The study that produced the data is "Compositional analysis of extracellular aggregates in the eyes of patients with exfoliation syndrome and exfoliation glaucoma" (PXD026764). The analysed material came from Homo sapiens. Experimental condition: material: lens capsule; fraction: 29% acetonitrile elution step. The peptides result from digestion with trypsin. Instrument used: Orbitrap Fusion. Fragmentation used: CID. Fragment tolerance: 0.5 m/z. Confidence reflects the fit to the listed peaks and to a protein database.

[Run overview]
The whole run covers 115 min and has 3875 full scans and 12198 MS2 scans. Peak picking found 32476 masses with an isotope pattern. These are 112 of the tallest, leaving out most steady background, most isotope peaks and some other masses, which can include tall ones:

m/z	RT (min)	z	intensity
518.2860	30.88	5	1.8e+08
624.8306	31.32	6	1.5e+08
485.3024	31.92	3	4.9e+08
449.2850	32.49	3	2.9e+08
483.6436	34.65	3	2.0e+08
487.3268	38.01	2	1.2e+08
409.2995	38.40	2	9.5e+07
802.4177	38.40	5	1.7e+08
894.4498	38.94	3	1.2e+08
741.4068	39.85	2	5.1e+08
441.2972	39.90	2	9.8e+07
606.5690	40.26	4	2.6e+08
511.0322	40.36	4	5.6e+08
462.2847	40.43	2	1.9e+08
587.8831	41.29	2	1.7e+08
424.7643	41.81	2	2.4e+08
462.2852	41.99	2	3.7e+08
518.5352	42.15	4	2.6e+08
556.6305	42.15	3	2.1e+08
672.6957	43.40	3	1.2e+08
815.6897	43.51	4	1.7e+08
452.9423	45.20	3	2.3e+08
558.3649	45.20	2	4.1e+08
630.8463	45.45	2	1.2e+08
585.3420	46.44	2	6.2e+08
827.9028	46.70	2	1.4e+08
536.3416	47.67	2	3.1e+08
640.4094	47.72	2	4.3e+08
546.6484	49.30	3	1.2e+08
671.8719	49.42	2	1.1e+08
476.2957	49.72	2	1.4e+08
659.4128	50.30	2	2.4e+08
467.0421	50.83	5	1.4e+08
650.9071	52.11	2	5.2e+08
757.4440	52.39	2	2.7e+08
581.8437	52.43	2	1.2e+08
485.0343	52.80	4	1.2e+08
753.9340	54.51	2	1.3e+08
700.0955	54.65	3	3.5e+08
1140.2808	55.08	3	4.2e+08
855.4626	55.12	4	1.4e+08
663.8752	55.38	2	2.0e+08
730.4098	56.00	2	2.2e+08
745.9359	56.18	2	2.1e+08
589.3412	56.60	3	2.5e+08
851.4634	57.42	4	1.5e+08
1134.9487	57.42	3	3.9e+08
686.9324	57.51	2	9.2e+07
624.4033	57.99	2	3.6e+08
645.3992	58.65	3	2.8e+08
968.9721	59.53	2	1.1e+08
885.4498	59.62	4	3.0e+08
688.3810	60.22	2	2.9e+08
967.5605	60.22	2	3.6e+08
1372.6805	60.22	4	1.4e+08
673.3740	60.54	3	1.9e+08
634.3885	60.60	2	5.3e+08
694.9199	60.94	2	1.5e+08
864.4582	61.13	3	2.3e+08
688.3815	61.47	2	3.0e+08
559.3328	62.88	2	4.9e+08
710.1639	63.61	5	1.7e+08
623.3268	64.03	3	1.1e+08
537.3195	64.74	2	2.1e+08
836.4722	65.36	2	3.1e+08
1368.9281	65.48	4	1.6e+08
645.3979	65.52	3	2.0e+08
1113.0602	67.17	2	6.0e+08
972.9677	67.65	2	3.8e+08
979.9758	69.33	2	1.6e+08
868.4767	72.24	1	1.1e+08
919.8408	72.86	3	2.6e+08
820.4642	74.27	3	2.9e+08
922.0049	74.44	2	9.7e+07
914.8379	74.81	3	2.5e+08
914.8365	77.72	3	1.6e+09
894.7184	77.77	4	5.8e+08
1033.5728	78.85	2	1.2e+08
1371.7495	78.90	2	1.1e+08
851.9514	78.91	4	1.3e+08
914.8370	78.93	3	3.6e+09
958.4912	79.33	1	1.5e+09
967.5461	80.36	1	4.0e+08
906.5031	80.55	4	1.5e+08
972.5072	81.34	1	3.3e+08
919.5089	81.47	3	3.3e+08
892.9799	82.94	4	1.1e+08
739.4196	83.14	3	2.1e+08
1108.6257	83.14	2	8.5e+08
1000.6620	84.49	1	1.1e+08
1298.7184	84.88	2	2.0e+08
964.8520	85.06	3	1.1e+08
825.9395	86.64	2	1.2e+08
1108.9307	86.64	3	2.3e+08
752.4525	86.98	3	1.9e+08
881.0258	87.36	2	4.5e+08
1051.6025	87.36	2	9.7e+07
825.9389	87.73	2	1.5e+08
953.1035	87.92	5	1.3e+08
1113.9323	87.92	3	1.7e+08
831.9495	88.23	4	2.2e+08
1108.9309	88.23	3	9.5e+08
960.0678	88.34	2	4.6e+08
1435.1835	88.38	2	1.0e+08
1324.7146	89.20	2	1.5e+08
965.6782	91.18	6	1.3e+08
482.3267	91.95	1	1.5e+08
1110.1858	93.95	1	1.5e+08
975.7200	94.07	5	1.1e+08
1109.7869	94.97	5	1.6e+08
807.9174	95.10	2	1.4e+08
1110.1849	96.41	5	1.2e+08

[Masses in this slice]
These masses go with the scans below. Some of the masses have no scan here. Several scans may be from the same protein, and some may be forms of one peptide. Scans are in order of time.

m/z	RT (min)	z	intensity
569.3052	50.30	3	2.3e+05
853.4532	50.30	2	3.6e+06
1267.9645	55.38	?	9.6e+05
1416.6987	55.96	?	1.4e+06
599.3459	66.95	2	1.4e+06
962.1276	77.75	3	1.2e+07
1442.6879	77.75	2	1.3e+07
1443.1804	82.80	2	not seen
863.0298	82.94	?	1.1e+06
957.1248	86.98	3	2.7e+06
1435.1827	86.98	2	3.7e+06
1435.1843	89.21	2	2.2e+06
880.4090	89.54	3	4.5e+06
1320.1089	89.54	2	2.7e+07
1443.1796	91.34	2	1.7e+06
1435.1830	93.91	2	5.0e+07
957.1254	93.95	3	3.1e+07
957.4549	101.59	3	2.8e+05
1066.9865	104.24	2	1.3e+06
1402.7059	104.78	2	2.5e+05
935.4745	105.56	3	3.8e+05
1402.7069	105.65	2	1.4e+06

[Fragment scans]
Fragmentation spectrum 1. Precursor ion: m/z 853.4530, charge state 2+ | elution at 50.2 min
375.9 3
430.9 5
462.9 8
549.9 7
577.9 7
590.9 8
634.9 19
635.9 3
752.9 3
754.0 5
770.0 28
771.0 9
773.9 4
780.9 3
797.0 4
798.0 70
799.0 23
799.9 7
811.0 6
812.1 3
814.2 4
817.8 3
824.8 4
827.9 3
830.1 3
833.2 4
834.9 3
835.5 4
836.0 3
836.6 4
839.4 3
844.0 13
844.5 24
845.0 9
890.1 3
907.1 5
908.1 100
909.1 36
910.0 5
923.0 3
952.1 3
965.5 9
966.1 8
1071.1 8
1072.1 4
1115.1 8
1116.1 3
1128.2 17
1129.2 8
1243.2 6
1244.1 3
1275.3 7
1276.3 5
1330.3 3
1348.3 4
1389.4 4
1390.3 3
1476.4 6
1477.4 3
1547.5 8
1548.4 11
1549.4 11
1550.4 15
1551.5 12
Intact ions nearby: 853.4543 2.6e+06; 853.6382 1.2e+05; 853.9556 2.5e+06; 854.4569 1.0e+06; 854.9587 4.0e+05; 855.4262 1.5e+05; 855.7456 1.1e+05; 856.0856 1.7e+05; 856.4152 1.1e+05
Proposed peptide: [TMT6plex]-SNFGYPGYQSK[TMT6plex] (near certain, 99%)
Protein: Metalloproteinase inhibitor 3 (TIMP3, P35625)
Matched peaks:
375.9,y1
462.9,y2
590.9,y3
754.0,y4
811.0,y5
908.1,y6
1071.1,y7
1128.2,y8
1275.3,y9
1389.4,y10
430.9,b2
577.9,b3
634.9,b4
798.0,b5
952.1,b7
1115.1,b8
1243.2,b9
1330.3,b10
890.1,y6-H2O
780.9,b5-NH3
549.9,a3
770.0,a5
844.0,p-H2O++
635.9,b4 isotope
799.0,b5 isotope
812.1,y5 isotope
909.1,y6 isotope
1072.1,y7 isotope
1116.1,b8 isotope
1129.2,y8 isotope
1244.1,b9 isotope
1276.3,y9 isotope
1390.3,y10 isotope

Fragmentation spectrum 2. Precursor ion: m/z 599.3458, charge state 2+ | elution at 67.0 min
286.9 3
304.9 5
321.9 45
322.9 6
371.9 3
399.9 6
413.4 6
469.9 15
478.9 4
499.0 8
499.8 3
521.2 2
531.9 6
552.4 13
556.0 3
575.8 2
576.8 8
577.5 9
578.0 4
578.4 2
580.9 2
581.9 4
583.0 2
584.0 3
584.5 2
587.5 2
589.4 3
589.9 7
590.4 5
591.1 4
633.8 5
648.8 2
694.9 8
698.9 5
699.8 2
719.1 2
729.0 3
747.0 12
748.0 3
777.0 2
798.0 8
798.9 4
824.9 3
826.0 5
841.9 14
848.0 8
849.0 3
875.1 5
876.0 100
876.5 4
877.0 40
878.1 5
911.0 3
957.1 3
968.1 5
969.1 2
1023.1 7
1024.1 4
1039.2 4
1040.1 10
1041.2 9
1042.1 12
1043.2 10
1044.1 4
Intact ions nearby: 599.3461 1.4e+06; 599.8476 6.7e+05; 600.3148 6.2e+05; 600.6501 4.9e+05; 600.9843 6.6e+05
Proposed peptide: [TMT6plex]-GIVTFQ[Deamidated]FR (very likely, 85%)
Protein: Alpha-1,3-mannosyl-glycoprotein 2-beta-N-acetylglucosaminyltransferase (MGAT1, P26572)
Matched peaks:
321.9,y2
698.9,y5
798.0,y6
286.9,b1
399.9,b2
499.0,b3
876.0,b6
1023.1,b7
304.9,y2-NH3
580.9,y4-NH3
729.0,b5-H2O
371.9,a2
499.8,b3 isotope
699.8,y5 isotope
798.9,y6 isotope
1024.1,b7 isotope

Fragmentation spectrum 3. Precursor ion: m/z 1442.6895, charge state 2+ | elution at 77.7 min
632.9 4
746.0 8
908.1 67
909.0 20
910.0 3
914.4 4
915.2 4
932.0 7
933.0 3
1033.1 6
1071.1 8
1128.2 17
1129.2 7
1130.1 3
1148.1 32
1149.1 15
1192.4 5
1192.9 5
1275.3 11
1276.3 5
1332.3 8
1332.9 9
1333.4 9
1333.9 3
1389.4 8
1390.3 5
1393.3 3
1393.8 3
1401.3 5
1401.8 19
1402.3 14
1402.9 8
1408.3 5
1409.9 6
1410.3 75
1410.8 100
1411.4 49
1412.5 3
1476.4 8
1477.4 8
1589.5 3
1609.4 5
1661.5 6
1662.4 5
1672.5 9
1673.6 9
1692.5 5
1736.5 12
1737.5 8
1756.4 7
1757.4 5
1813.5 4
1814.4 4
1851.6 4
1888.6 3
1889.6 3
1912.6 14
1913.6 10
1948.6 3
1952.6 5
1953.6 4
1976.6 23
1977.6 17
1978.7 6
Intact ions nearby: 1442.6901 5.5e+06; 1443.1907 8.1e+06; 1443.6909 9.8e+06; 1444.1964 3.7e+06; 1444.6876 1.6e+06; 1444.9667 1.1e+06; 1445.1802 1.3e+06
Compared with scan 1, the neutral mass is about 1178.47 Da heavier. Recurring here: scan 1's y6, y7, y8, y9 and y10. Moved by the same mass: that scan's b2 to 1609.4 (b11 here), b3 to 1756.4 (b12 here), b4 to 1813.5 (b13 here), b5 to 1976.6 (b14 here).
Proposed peptide: [TMT6plex]-NEC[Carbamidomethyl]LWTDM[Oxidation]LSNFGYPGYQSK[TMT6plex] (near certain, 99%)
Protein: Metalloproteinase inhibitor 3 (TIMP3, P35625)
Matched peaks:
908.1,y6
1071.1,y7
1128.2,y8
1275.3,y9
1389.4,y10
1476.4,y11
1589.5,y12
1736.5,y13
1851.6,y14
1952.6,y15
632.9,b3
746.0,b4
932.0,b5
1033.1,b6
1148.1,b7
1408.3,b9
1609.4,b11
1756.4,b12
1813.5,b13
1976.6,b14
915.2,b5-NH3
1948.6,a14
909.0,y6 isotope
933.0,b5 isotope
1129.2,y8 isotope
1149.1,b7 isotope
1276.3,y9 isotope
1477.4,y11 isotope
1737.5,y13 isotope
1757.4,b12 isotope
1814.4,b13 isotope
1953.6,y15 isotope
1977.6,b14 isotope

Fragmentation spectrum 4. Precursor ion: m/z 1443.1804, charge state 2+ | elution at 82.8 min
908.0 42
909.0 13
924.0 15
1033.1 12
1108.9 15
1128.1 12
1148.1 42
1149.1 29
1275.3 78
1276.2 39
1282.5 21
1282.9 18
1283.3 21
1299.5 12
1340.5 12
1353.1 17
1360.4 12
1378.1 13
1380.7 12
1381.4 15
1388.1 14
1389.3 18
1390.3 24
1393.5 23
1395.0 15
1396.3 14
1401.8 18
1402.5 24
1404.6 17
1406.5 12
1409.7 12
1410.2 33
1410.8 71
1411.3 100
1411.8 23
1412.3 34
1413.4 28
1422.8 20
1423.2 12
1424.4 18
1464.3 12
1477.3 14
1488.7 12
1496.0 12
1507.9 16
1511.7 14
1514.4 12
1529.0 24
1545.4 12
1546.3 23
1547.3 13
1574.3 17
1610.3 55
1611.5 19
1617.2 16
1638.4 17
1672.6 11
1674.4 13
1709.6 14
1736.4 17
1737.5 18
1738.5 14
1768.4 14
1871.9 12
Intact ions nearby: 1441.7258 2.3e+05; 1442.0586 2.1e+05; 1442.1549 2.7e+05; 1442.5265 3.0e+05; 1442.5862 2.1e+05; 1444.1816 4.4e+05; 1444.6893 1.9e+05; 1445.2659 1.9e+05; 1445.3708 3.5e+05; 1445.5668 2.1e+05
Proposed peptide: unidentified

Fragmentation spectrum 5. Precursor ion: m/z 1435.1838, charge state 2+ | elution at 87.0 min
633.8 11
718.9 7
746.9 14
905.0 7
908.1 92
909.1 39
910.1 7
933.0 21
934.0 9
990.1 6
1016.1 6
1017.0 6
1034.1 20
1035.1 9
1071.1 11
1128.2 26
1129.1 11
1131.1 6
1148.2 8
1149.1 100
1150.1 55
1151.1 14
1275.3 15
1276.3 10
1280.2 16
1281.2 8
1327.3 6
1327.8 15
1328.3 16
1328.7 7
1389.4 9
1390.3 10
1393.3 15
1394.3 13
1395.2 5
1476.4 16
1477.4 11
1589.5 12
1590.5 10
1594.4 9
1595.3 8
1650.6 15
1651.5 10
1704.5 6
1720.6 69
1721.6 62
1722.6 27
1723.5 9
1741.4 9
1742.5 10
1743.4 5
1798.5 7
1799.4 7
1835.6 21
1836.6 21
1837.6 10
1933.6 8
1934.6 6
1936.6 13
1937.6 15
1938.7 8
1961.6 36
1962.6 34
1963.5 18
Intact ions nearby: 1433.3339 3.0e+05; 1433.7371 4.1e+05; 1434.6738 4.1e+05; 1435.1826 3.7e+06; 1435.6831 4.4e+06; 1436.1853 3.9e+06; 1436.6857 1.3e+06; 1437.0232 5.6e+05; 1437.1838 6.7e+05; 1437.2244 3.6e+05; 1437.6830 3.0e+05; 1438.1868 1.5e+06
Compared with scan 3, the neutral mass is about 15.01 Da lighter. Shared peaks include scan 3's y6, y7, y8, y9, y10, y11 and y12. Shifted by that mass: that scan's b9 to 1393.3, b11 to 1594.4, b12 to 1741.4, b13 to 1798.5, b14 to 1961.6.
Proposed peptide: [TMT6plex]-N[Deamidated]EC[Carbamidomethyl]LWTDMLSNFGYPGYQSK[TMT6plex] (very likely, 95%)
Protein: Metalloproteinase inhibitor 3 (TIMP3, P35625)
Matched peaks:
908.1,y6
1071.1,y7
1128.2,y8
1275.3,y9
1389.4,y10
1476.4,y11
1589.5,y12
1720.6,y13
1835.6,y14
1936.6,y15
633.8,b3
746.9,b4
933.0,b5
1034.1,b6
1149.1,b7
1280.2,b8
1393.3,b9
1594.4,b11
1741.4,b12
1798.5,b13
1961.6,b14
1016.1,b6-H2O
1131.1,b7-H2O
718.9,a4
905.0,a5
1933.6,a14
909.1,y6 isotope
934.0,b5 isotope
1035.1,b6 isotope
1129.1,y8 isotope
1150.1,b7 isotope
1276.3,y9 isotope
1281.2,b8 isotope
1394.3,b9 isotope
1477.4,y11 isotope
1590.5,y12 isotope
1595.3,b11 isotope
1721.6,y13 isotope
1742.5,b12 isotope
1799.4,b13 isotope
1836.6,y14 isotope
1937.6,y15 isotope
1962.6,b14 isotope

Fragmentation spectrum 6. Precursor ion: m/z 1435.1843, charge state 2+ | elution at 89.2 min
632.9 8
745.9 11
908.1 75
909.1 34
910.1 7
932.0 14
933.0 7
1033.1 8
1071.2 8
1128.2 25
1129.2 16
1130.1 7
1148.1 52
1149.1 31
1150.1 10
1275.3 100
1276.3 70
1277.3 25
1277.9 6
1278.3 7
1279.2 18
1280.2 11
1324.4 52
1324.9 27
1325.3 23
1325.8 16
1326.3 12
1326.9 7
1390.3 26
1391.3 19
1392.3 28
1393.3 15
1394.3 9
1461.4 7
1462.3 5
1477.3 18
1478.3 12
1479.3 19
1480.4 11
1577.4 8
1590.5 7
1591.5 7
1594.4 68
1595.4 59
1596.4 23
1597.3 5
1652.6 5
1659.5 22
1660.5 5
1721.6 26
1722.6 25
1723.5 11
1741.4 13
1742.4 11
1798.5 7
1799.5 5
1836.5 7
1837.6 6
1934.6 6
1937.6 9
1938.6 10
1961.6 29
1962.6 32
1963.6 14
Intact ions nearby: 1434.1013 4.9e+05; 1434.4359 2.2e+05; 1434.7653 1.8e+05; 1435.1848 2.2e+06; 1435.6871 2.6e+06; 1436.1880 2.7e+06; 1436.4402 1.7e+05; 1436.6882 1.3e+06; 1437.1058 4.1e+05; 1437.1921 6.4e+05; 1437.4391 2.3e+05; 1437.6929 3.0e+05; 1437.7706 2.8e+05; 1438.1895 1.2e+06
Same precursor as scan 5, but 2 min later. A modification may sit on another residue here, which would move the fragments between the two sites. The peaks in common include scan 5's b11, b12, b13, b14, y6, y7, y8 and y9.
Proposed peptide: [TMT6plex]-NEC[Carbamidomethyl]LWTDMLSN[Deamidated]FGYPGYQSK[TMT6plex] (near certain, 98%)
Protein: Metalloproteinase inhibitor 3 (TIMP3, P35625)
Matched peaks:
908.1,y6
1071.2,y7
1128.2,y8
1275.3,y9
1390.3,y10
1477.3,y11
1590.5,y12
1721.6,y13
1836.5,y14
1937.6,y15
632.9,b3
745.9,b4
932.0,b5
1033.1,b6
1148.1,b7
1279.2,b8
1392.3,b9
1479.3,b10
1594.4,b11
1741.4,b12
1798.5,b13
1961.6,b14
1461.4,b10-H2O
1577.4,b11-NH3
909.1,y6 isotope
933.0,b5 isotope
1129.2,y8 isotope
1149.1,b7 isotope
1276.3,y9 isotope
1280.2,b8 isotope
1391.3,y10 isotope
1393.3,b9 isotope
1478.3,y11 isotope
1480.4,b10 isotope
1591.5,y12 isotope
1595.4,b11 isotope
1722.6,y13 isotope
1742.4,b12 isotope
1799.5,b13 isotope
1837.6,y14 isotope
1938.6,y15 isotope
1962.6,b14 isotope

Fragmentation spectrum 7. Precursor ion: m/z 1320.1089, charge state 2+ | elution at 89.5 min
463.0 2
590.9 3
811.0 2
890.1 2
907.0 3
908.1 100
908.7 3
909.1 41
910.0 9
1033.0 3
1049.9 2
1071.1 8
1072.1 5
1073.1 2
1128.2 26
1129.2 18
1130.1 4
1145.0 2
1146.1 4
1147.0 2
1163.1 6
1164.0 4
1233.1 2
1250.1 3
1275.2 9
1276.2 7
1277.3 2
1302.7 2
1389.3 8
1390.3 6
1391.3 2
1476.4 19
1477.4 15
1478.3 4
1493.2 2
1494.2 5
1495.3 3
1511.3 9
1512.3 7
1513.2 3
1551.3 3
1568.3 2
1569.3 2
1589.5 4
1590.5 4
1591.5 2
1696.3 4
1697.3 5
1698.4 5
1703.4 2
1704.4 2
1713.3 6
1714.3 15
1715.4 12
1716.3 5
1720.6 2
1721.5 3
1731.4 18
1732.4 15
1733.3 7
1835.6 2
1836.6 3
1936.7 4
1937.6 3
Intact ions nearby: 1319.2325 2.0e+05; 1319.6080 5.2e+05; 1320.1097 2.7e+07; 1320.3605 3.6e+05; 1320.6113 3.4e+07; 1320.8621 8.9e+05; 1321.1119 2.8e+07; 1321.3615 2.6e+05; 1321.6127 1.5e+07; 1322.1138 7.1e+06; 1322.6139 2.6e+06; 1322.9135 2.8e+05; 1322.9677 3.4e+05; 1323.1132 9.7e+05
Against scan 5, this peptide measures about 230.15 Da lighter. Recurring here: scan 5's y8, y9, y10, y11, y12, y13, y14 and y15. Moved by the same mass: scan 5's b8 to 1049.9, b9 to 1163.1, b12 to 1511.3, b13 to 1568.3, b14 to 1731.4.
Proposed peptide: NEC[Carbamidomethyl]LWTDMLSNFGYPGYQSK[TMT6plex] (near certain, 99%)
Protein: Metalloproteinase inhibitor 3 (TIMP3, P35625)
Matched peaks:
463.0,y2
590.9,y3
811.0,y5
908.1,y6
1071.1,y7
1128.2,y8
1275.2,y9
1389.3,y10
1476.4,y11
1589.5,y12
1720.6,y13
1835.6,y14
1936.7,y15
1049.9,b8
1163.1,b9
1250.1,b10
1511.3,b12
1568.3,b13
1731.4,b14
890.1,y6-H2O
1033.0,b8-NH3
1145.0,b9-H2O
1146.1,b9-NH3
1233.1,b10-NH3
1493.2,b12-H2O
1494.2,b12-NH3
1551.3,b13-NH3
1713.3,b14-H2O
1714.3,b14-NH3
1072.1,y7 isotope
1129.2,y8 isotope
1147.0,b9-NH3 isotope
1164.0,b9 isotope
1276.2,y9 isotope
1390.3,y10 isotope
1477.4,y11 isotope
1495.3,b12-NH3 isotope
1512.3,b12 isotope
1569.3,b13 isotope
1590.5,y12 isotope
1715.4,b14-NH3 isotope
1732.4,b14 isotope
1836.6,y14 isotope
1937.6,y15 isotope

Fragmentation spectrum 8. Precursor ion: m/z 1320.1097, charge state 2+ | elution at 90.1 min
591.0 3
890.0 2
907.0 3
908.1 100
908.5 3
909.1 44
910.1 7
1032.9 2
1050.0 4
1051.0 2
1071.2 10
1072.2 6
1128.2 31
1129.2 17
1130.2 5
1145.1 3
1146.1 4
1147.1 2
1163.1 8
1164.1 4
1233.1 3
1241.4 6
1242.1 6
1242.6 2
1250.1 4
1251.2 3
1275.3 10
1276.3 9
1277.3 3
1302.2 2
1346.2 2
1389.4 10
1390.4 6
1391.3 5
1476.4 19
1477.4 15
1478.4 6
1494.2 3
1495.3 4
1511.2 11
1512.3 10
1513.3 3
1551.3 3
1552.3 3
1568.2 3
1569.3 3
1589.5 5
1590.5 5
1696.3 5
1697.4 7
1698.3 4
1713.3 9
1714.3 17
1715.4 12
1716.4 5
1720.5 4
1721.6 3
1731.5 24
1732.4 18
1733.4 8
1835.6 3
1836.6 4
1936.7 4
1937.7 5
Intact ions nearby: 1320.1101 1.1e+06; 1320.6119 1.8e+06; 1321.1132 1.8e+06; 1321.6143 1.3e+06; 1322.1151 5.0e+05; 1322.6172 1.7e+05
Same precursor as scan 7. The peaks in common include that scan's y8, y9, y10, y11, y12, y13, y14 and y15.
Proposed peptide: NEC[Carbamidomethyl]LWTDMLSNFGYPGYQSK[TMT6plex] (near certain, 99%)
Protein: Metalloproteinase inhibitor 3 (TIMP3, P35625)
Matched peaks:
591.0,y3
908.1,y6
1071.2,y7
1128.2,y8
1275.3,y9
1389.4,y10
1476.4,y11
1589.5,y12
1720.5,y13
1835.6,y14
1936.7,y15
1050.0,b8
1163.1,b9
1250.1,b10
1511.2,b12
1568.2,b13
1731.5,b14
890.0,y6-H2O
1145.1,b9-H2O
1146.1,b9-NH3
1233.1,b10-NH3
1346.2,b11-H2O
1494.2,b12-NH3
1551.3,b13-NH3
1713.3,b14-H2O
1714.3,b14-NH3
1051.0,b8 isotope
1072.2,y7 isotope
1129.2,y8 isotope
1147.1,b9-NH3 isotope
1164.1,b9 isotope
1251.2,b10 isotope
1276.3,y9 isotope
1390.4,y10 isotope
1477.4,y11 isotope
1512.3,b12 isotope
1552.3,b13-NH3 isotope
1569.3,b13 isotope
1590.5,y12 isotope
1715.4,b14-NH3 isotope
1721.6,y13 isotope
1732.4,b14 isotope
1836.6,y14 isotope
1937.7,y15 isotope

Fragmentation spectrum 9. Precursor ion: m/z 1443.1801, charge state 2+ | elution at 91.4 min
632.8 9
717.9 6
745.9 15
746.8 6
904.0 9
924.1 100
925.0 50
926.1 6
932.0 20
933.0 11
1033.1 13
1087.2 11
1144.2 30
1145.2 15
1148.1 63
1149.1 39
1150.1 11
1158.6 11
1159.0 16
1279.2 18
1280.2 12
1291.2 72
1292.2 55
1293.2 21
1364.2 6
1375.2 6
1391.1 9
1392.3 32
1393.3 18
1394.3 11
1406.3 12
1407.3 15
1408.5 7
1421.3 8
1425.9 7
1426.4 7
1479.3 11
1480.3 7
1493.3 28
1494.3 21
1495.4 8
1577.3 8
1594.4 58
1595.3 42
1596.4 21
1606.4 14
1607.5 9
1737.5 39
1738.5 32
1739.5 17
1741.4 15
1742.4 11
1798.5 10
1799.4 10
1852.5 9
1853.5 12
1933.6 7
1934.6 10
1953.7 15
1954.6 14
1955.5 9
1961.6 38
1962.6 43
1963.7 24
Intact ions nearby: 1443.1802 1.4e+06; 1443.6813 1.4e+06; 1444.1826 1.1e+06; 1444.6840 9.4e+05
Proposed peptide: unidentified

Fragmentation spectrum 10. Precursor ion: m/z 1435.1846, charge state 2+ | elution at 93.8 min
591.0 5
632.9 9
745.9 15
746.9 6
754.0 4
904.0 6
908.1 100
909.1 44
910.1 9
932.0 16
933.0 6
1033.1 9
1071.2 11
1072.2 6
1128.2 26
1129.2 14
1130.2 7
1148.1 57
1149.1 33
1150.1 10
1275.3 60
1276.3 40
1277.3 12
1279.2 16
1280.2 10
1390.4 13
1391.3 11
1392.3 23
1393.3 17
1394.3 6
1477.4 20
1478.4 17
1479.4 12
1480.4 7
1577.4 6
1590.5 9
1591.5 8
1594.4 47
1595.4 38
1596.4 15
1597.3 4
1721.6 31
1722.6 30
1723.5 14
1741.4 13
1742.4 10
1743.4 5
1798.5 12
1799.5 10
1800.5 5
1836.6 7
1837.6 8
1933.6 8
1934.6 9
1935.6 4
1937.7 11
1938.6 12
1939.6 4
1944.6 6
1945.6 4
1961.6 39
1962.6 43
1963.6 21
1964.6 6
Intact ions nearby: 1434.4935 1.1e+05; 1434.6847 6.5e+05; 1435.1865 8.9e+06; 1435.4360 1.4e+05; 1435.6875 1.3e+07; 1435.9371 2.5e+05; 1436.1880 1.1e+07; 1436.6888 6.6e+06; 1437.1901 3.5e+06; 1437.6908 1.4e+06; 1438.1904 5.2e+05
Same precursor as scan 6, but 5 min later. Recurring here: that scan's y8, y9, y10, y11, y12, y13, y14 and y15.
Proposed peptide: [TMT6plex]-NEC[Carbamidomethyl]LWTDMLSN[Deamidated]FGYPGYQSK[TMT6plex] (near certain, 98%)
Protein: Metalloproteinase inhibitor 3 (TIMP3, P35625)
Matched peaks:
591.0,y3
754.0,y4
908.1,y6
1071.2,y7
1128.2,y8
1275.3,y9
1390.4,y10
1477.4,y11
1590.5,y12
1721.6,y13
1836.6,y14
1937.7,y15
632.9,b3
745.9,b4
932.0,b5
1033.1,b6
1148.1,b7
1279.2,b8
1392.3,b9
1479.4,b10
1594.4,b11
1741.4,b12
1798.5,b13
1961.6,b14
1577.4,b11-NH3
1944.6,b14-NH3
904.0,a5
1933.6,a14
746.9,b4 isotope
909.1,y6 isotope
933.0,b5 isotope
1072.2,y7 isotope
1129.2,y8 isotope
1149.1,b7 isotope
1276.3,y9 isotope
1280.2,b8 isotope
1391.3,y10 isotope
1393.3,b9 isotope
1478.4,y11 isotope
1480.4,b10 isotope
1591.5,y12 isotope
1595.4,b11 isotope
1722.6,y13 isotope
1742.4,b12 isotope
1799.5,b13 isotope
1837.6,y14 isotope
1938.6,y15 isotope
1945.6,b14-NH3 isotope
1962.6,b14 isotope

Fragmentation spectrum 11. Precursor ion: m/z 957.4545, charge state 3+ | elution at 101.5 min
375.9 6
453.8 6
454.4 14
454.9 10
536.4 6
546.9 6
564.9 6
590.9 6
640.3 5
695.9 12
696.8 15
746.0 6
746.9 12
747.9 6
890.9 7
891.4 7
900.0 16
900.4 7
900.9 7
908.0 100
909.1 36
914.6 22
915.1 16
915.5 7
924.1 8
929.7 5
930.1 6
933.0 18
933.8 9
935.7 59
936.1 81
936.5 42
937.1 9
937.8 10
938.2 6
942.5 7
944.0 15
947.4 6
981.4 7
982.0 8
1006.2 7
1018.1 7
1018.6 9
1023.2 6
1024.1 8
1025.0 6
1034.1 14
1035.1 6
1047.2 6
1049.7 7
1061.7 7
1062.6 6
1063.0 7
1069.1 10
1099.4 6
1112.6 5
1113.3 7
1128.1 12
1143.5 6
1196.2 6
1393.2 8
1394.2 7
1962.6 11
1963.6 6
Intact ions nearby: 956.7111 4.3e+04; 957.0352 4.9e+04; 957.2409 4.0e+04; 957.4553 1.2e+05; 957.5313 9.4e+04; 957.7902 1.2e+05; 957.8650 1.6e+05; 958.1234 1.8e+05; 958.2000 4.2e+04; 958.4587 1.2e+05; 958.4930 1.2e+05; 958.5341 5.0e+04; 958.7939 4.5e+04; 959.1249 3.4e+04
Against scan 10, this peptide measures about 0.99 Da heavier. Shared peaks include scan 10's y3, y6 and y8.
Proposed peptide: [TMT6plex]-N[Deamidated]EC[Carbamidomethyl]LWTDMLSN[Deamidated]FGYPGYQSK[TMT6plex] (likely, 70%); or [TMT6plex]-NEC[Carbamidomethyl]LWTDMLSN[Deamidated]FGYPGYQSK[TMT6plex] with an M+1 precursor (long shot, 10%)
A deamidated peptide is hard to tell from a heavier isotope of the unmodified one.
Protein: Metalloproteinase inhibitor 3 (TIMP3, P35625), if the peptide is right
Matched peaks for the leading candidate:
375.9,y1
590.9,y3
908.0,y6
454.4,y6++
1128.1,y8
695.9,y10++
746.9,b4
933.0,b5
1034.1,b6
1393.2,b9
696.8,b9++
900.0,b13++
1962.6,b14
982.0,b14++
915.1,b5-H2O
1049.7,b16-H2O++
747.9,b4 isotope
909.1,y6 isotope
1035.1,b6 isotope
1394.2,b9 isotope
1963.6,b14 isotope

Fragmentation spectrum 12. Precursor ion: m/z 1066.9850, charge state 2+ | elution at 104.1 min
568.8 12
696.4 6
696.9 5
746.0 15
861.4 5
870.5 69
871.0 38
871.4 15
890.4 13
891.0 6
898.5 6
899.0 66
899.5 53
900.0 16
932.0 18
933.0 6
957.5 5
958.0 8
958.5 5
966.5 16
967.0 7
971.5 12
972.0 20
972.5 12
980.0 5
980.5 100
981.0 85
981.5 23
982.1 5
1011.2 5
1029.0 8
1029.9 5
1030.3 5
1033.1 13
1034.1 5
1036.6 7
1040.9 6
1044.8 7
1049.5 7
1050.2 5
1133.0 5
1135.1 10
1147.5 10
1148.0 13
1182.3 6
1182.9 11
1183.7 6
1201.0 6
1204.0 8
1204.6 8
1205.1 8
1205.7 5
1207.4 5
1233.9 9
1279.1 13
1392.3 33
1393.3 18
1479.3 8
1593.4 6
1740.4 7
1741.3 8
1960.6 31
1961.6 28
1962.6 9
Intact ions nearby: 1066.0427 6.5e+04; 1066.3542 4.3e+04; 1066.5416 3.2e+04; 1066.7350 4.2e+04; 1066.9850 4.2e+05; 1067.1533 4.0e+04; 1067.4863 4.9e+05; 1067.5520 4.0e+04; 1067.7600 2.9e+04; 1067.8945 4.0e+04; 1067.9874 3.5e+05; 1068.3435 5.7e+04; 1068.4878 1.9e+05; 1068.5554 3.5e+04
Against scan 6, this peptide measures about 736.40 Da lighter. Recurring here: scan 6's b4, b5, b6, b7, b8, b9 and b10. Moved by the same mass: scan 6's y15 to 1201.0 (y11 here).
Proposed peptide: [TMT6plex]-NEC[Carbamidomethyl]LWTDMLSNFGYPG (very likely, 90%)
Protein: Metalloproteinase inhibitor 3 (TIMP3, P35625)
Matched peaks:
1201.0,y11
746.0,b4
932.0,b5
1033.1,b6
1148.0,b7
1279.1,b8
1392.3,b9
1479.3,b10
1593.4,b11
1740.4,b12
1960.6,b14
967.0,y9-H2O
933.0,b5 isotope
1034.1,b6 isotope
1393.3,b9 isotope
1741.3,b12 isotope
1961.6,b14 isotope

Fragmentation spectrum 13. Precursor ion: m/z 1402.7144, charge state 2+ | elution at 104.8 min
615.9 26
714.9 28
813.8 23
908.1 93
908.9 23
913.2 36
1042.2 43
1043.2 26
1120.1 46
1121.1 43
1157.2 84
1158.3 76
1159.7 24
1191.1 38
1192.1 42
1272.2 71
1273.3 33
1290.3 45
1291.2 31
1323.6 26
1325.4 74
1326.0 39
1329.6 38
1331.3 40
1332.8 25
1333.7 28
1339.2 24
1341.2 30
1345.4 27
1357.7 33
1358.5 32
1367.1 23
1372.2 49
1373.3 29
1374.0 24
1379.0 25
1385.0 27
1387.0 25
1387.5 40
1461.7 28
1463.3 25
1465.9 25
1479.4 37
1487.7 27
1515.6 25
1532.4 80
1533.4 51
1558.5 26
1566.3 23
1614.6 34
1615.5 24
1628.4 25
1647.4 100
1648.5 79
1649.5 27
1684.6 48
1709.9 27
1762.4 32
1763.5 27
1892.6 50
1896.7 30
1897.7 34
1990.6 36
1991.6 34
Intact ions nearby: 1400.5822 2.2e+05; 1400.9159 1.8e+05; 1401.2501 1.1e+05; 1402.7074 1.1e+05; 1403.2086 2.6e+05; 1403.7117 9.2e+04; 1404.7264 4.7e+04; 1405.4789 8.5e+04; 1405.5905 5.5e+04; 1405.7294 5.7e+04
Proposed peptide: [TMT6plex]-FPAAVVVEDDLEVAPDFFEYFR (very likely, 85%)
Protein: Alpha-1,3-mannosyl-glycoprotein 2-beta-N-acetylglucosaminyltransferase (MGAT1, P26572)
Matched peaks:
908.1,y6
1120.1,y8
1191.1,y9
1290.3,y10
1532.4,y12
1647.4,y13
1762.4,y14
1990.6,y16
615.9,b4
913.2,b7
1042.2,b8
1157.2,b9
1272.2,b10
1684.6,b14
1896.7,b16
908.9,y6 isotope
1043.2,b8 isotope
1158.3,b9 isotope
1273.3,b10 isotope
1291.2,y10 isotope
1533.4,y12 isotope
1648.5,y13 isotope
1763.5,y14 isotope
1897.7,b16 isotope
1991.6,y16 isotope

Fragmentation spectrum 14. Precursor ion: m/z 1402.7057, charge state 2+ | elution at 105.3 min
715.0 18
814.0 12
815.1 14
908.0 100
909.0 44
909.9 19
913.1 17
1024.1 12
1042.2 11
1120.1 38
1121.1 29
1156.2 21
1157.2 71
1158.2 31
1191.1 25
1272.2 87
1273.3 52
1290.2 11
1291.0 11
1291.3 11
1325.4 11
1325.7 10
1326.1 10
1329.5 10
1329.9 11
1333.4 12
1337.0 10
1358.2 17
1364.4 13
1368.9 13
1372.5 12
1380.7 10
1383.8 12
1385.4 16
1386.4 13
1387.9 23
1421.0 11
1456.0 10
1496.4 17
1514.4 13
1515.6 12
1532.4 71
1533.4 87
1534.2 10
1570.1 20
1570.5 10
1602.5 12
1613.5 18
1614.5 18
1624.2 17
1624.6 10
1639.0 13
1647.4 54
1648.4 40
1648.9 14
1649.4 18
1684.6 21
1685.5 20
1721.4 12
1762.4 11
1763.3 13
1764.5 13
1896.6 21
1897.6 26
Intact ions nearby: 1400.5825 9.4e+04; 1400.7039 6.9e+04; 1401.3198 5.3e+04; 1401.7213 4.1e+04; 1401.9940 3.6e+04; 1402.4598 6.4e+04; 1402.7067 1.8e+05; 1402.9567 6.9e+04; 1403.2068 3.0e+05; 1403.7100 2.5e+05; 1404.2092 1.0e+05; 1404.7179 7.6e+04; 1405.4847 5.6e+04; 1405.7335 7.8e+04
The same precursor as scan 13. The peaks in common include that scan's b16, y6, y8, y9, y10, y12, y13 and y14.
Proposed peptide: [TMT6plex]-FPAAVVVEDDLEVAPDFFEYFR (near certain, 99%)
Protein: Alpha-1,3-mannosyl-glycoprotein 2-beta-N-acetylglucosaminyltransferase (MGAT1, P26572)
Matched peaks:
908.0,y6
1120.1,y8
1191.1,y9
1290.2,y10
1532.4,y12
1647.4,y13
1762.4,y14
715.0,b5
814.0,b6
913.1,b7
1042.2,b8
1157.2,b9
1272.2,b10
1385.4,b11
1514.4,b12
1613.5,b13
1684.6,b14
1896.6,b16
1496.4,b12-H2O
909.0,y6 isotope
1121.1,y8 isotope
1158.2,b9 isotope
1273.3,b10 isotope
1291.0,y10 isotope
1386.4,b11 isotope
1614.5,b13 isotope
1648.4,y13 isotope
1685.5,b14 isotope
1763.3,y14 isotope
1897.6,b16 isotope

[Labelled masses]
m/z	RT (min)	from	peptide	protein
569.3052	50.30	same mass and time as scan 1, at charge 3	[TMT6plex]-SNFGYPGYQSK[TMT6plex]	TIMP3
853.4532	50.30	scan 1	[TMT6plex]-SNFGYPGYQSK[TMT6plex]	TIMP3
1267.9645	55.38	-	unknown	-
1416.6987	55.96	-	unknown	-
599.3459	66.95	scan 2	[TMT6plex]-GIVTFQ[Deamidated]FR	MGAT1
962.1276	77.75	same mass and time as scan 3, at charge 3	[TMT6plex]-NEC[Carbamidomethyl]LWTDM[Oxidation]LSNFGYPGYQSK[TMT6plex]	TIMP3
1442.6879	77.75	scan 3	[TMT6plex]-NEC[Carbamidomethyl]LWTDM[Oxidation]LSNFGYPGYQSK[TMT6plex]	TIMP3
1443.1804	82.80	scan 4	unknown	-
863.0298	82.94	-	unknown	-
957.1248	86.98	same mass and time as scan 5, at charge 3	[TMT6plex]-N[Deamidated]EC[Carbamidomethyl]LWTDMLSNFGYPGYQSK[TMT6plex]	TIMP3
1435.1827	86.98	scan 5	[TMT6plex]-N[Deamidated]EC[Carbamidomethyl]LWTDMLSNFGYPGYQSK[TMT6plex]	TIMP3
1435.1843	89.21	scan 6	[TMT6plex]-NEC[Carbamidomethyl]LWTDMLSN[Deamidated]FGYPGYQSK[TMT6plex]	TIMP3
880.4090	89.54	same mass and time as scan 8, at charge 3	NEC[Carbamidomethyl]LWTDMLSNFGYPGYQSK[TMT6plex]	TIMP3
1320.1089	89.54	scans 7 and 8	NEC[Carbamidomethyl]LWTDMLSNFGYPGYQSK[TMT6plex]	TIMP3
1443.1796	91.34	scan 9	unknown	-
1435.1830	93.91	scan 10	[TMT6plex]-NEC[Carbamidomethyl]LWTDMLSN[Deamidated]FGYPGYQSK[TMT6plex]	TIMP3
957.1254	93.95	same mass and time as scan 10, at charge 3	[TMT6plex]-NEC[Carbamidomethyl]LWTDMLSN[Deamidated]FGYPGYQSK[TMT6plex]	TIMP3
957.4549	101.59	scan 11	[TMT6plex]-N[Deamidated]EC[Carbamidomethyl]LWTDMLSN[Deamidated]FGYPGYQSK[TMT6plex] (uncertain)	TIMP3, if the peptide is right
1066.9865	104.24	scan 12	[TMT6plex]-NEC[Carbamidomethyl]LWTDMLSNFGYPG	TIMP3
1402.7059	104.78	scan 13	[TMT6plex]-FPAAVVVEDDLEVAPDFFEYFR	MGAT1
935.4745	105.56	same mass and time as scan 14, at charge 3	[TMT6plex]-FPAAVVVEDDLEVAPDFFEYFR	MGAT1
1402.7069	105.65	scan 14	[TMT6plex]-FPAAVVVEDDLEVAPDFFEYFR	MGAT1

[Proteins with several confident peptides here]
- Scans 1, 3, 5, 6, 7, 8, 10 and 12: 3 peptides of Metalloproteinase inhibitor 3 (TIMP3, P35625). These scans cover residues 161-180 of its 211 residues. Scan 11 may belong here too.
- Scans 2, 13 and 14: 2 peptides of Alpha-1,3-mannosyl-glycoprotein 2-beta-N-acetylglucosaminyltransferase (MGAT1, P26572). These scans cover residues 202-223 and 418-425 of its 445 residues.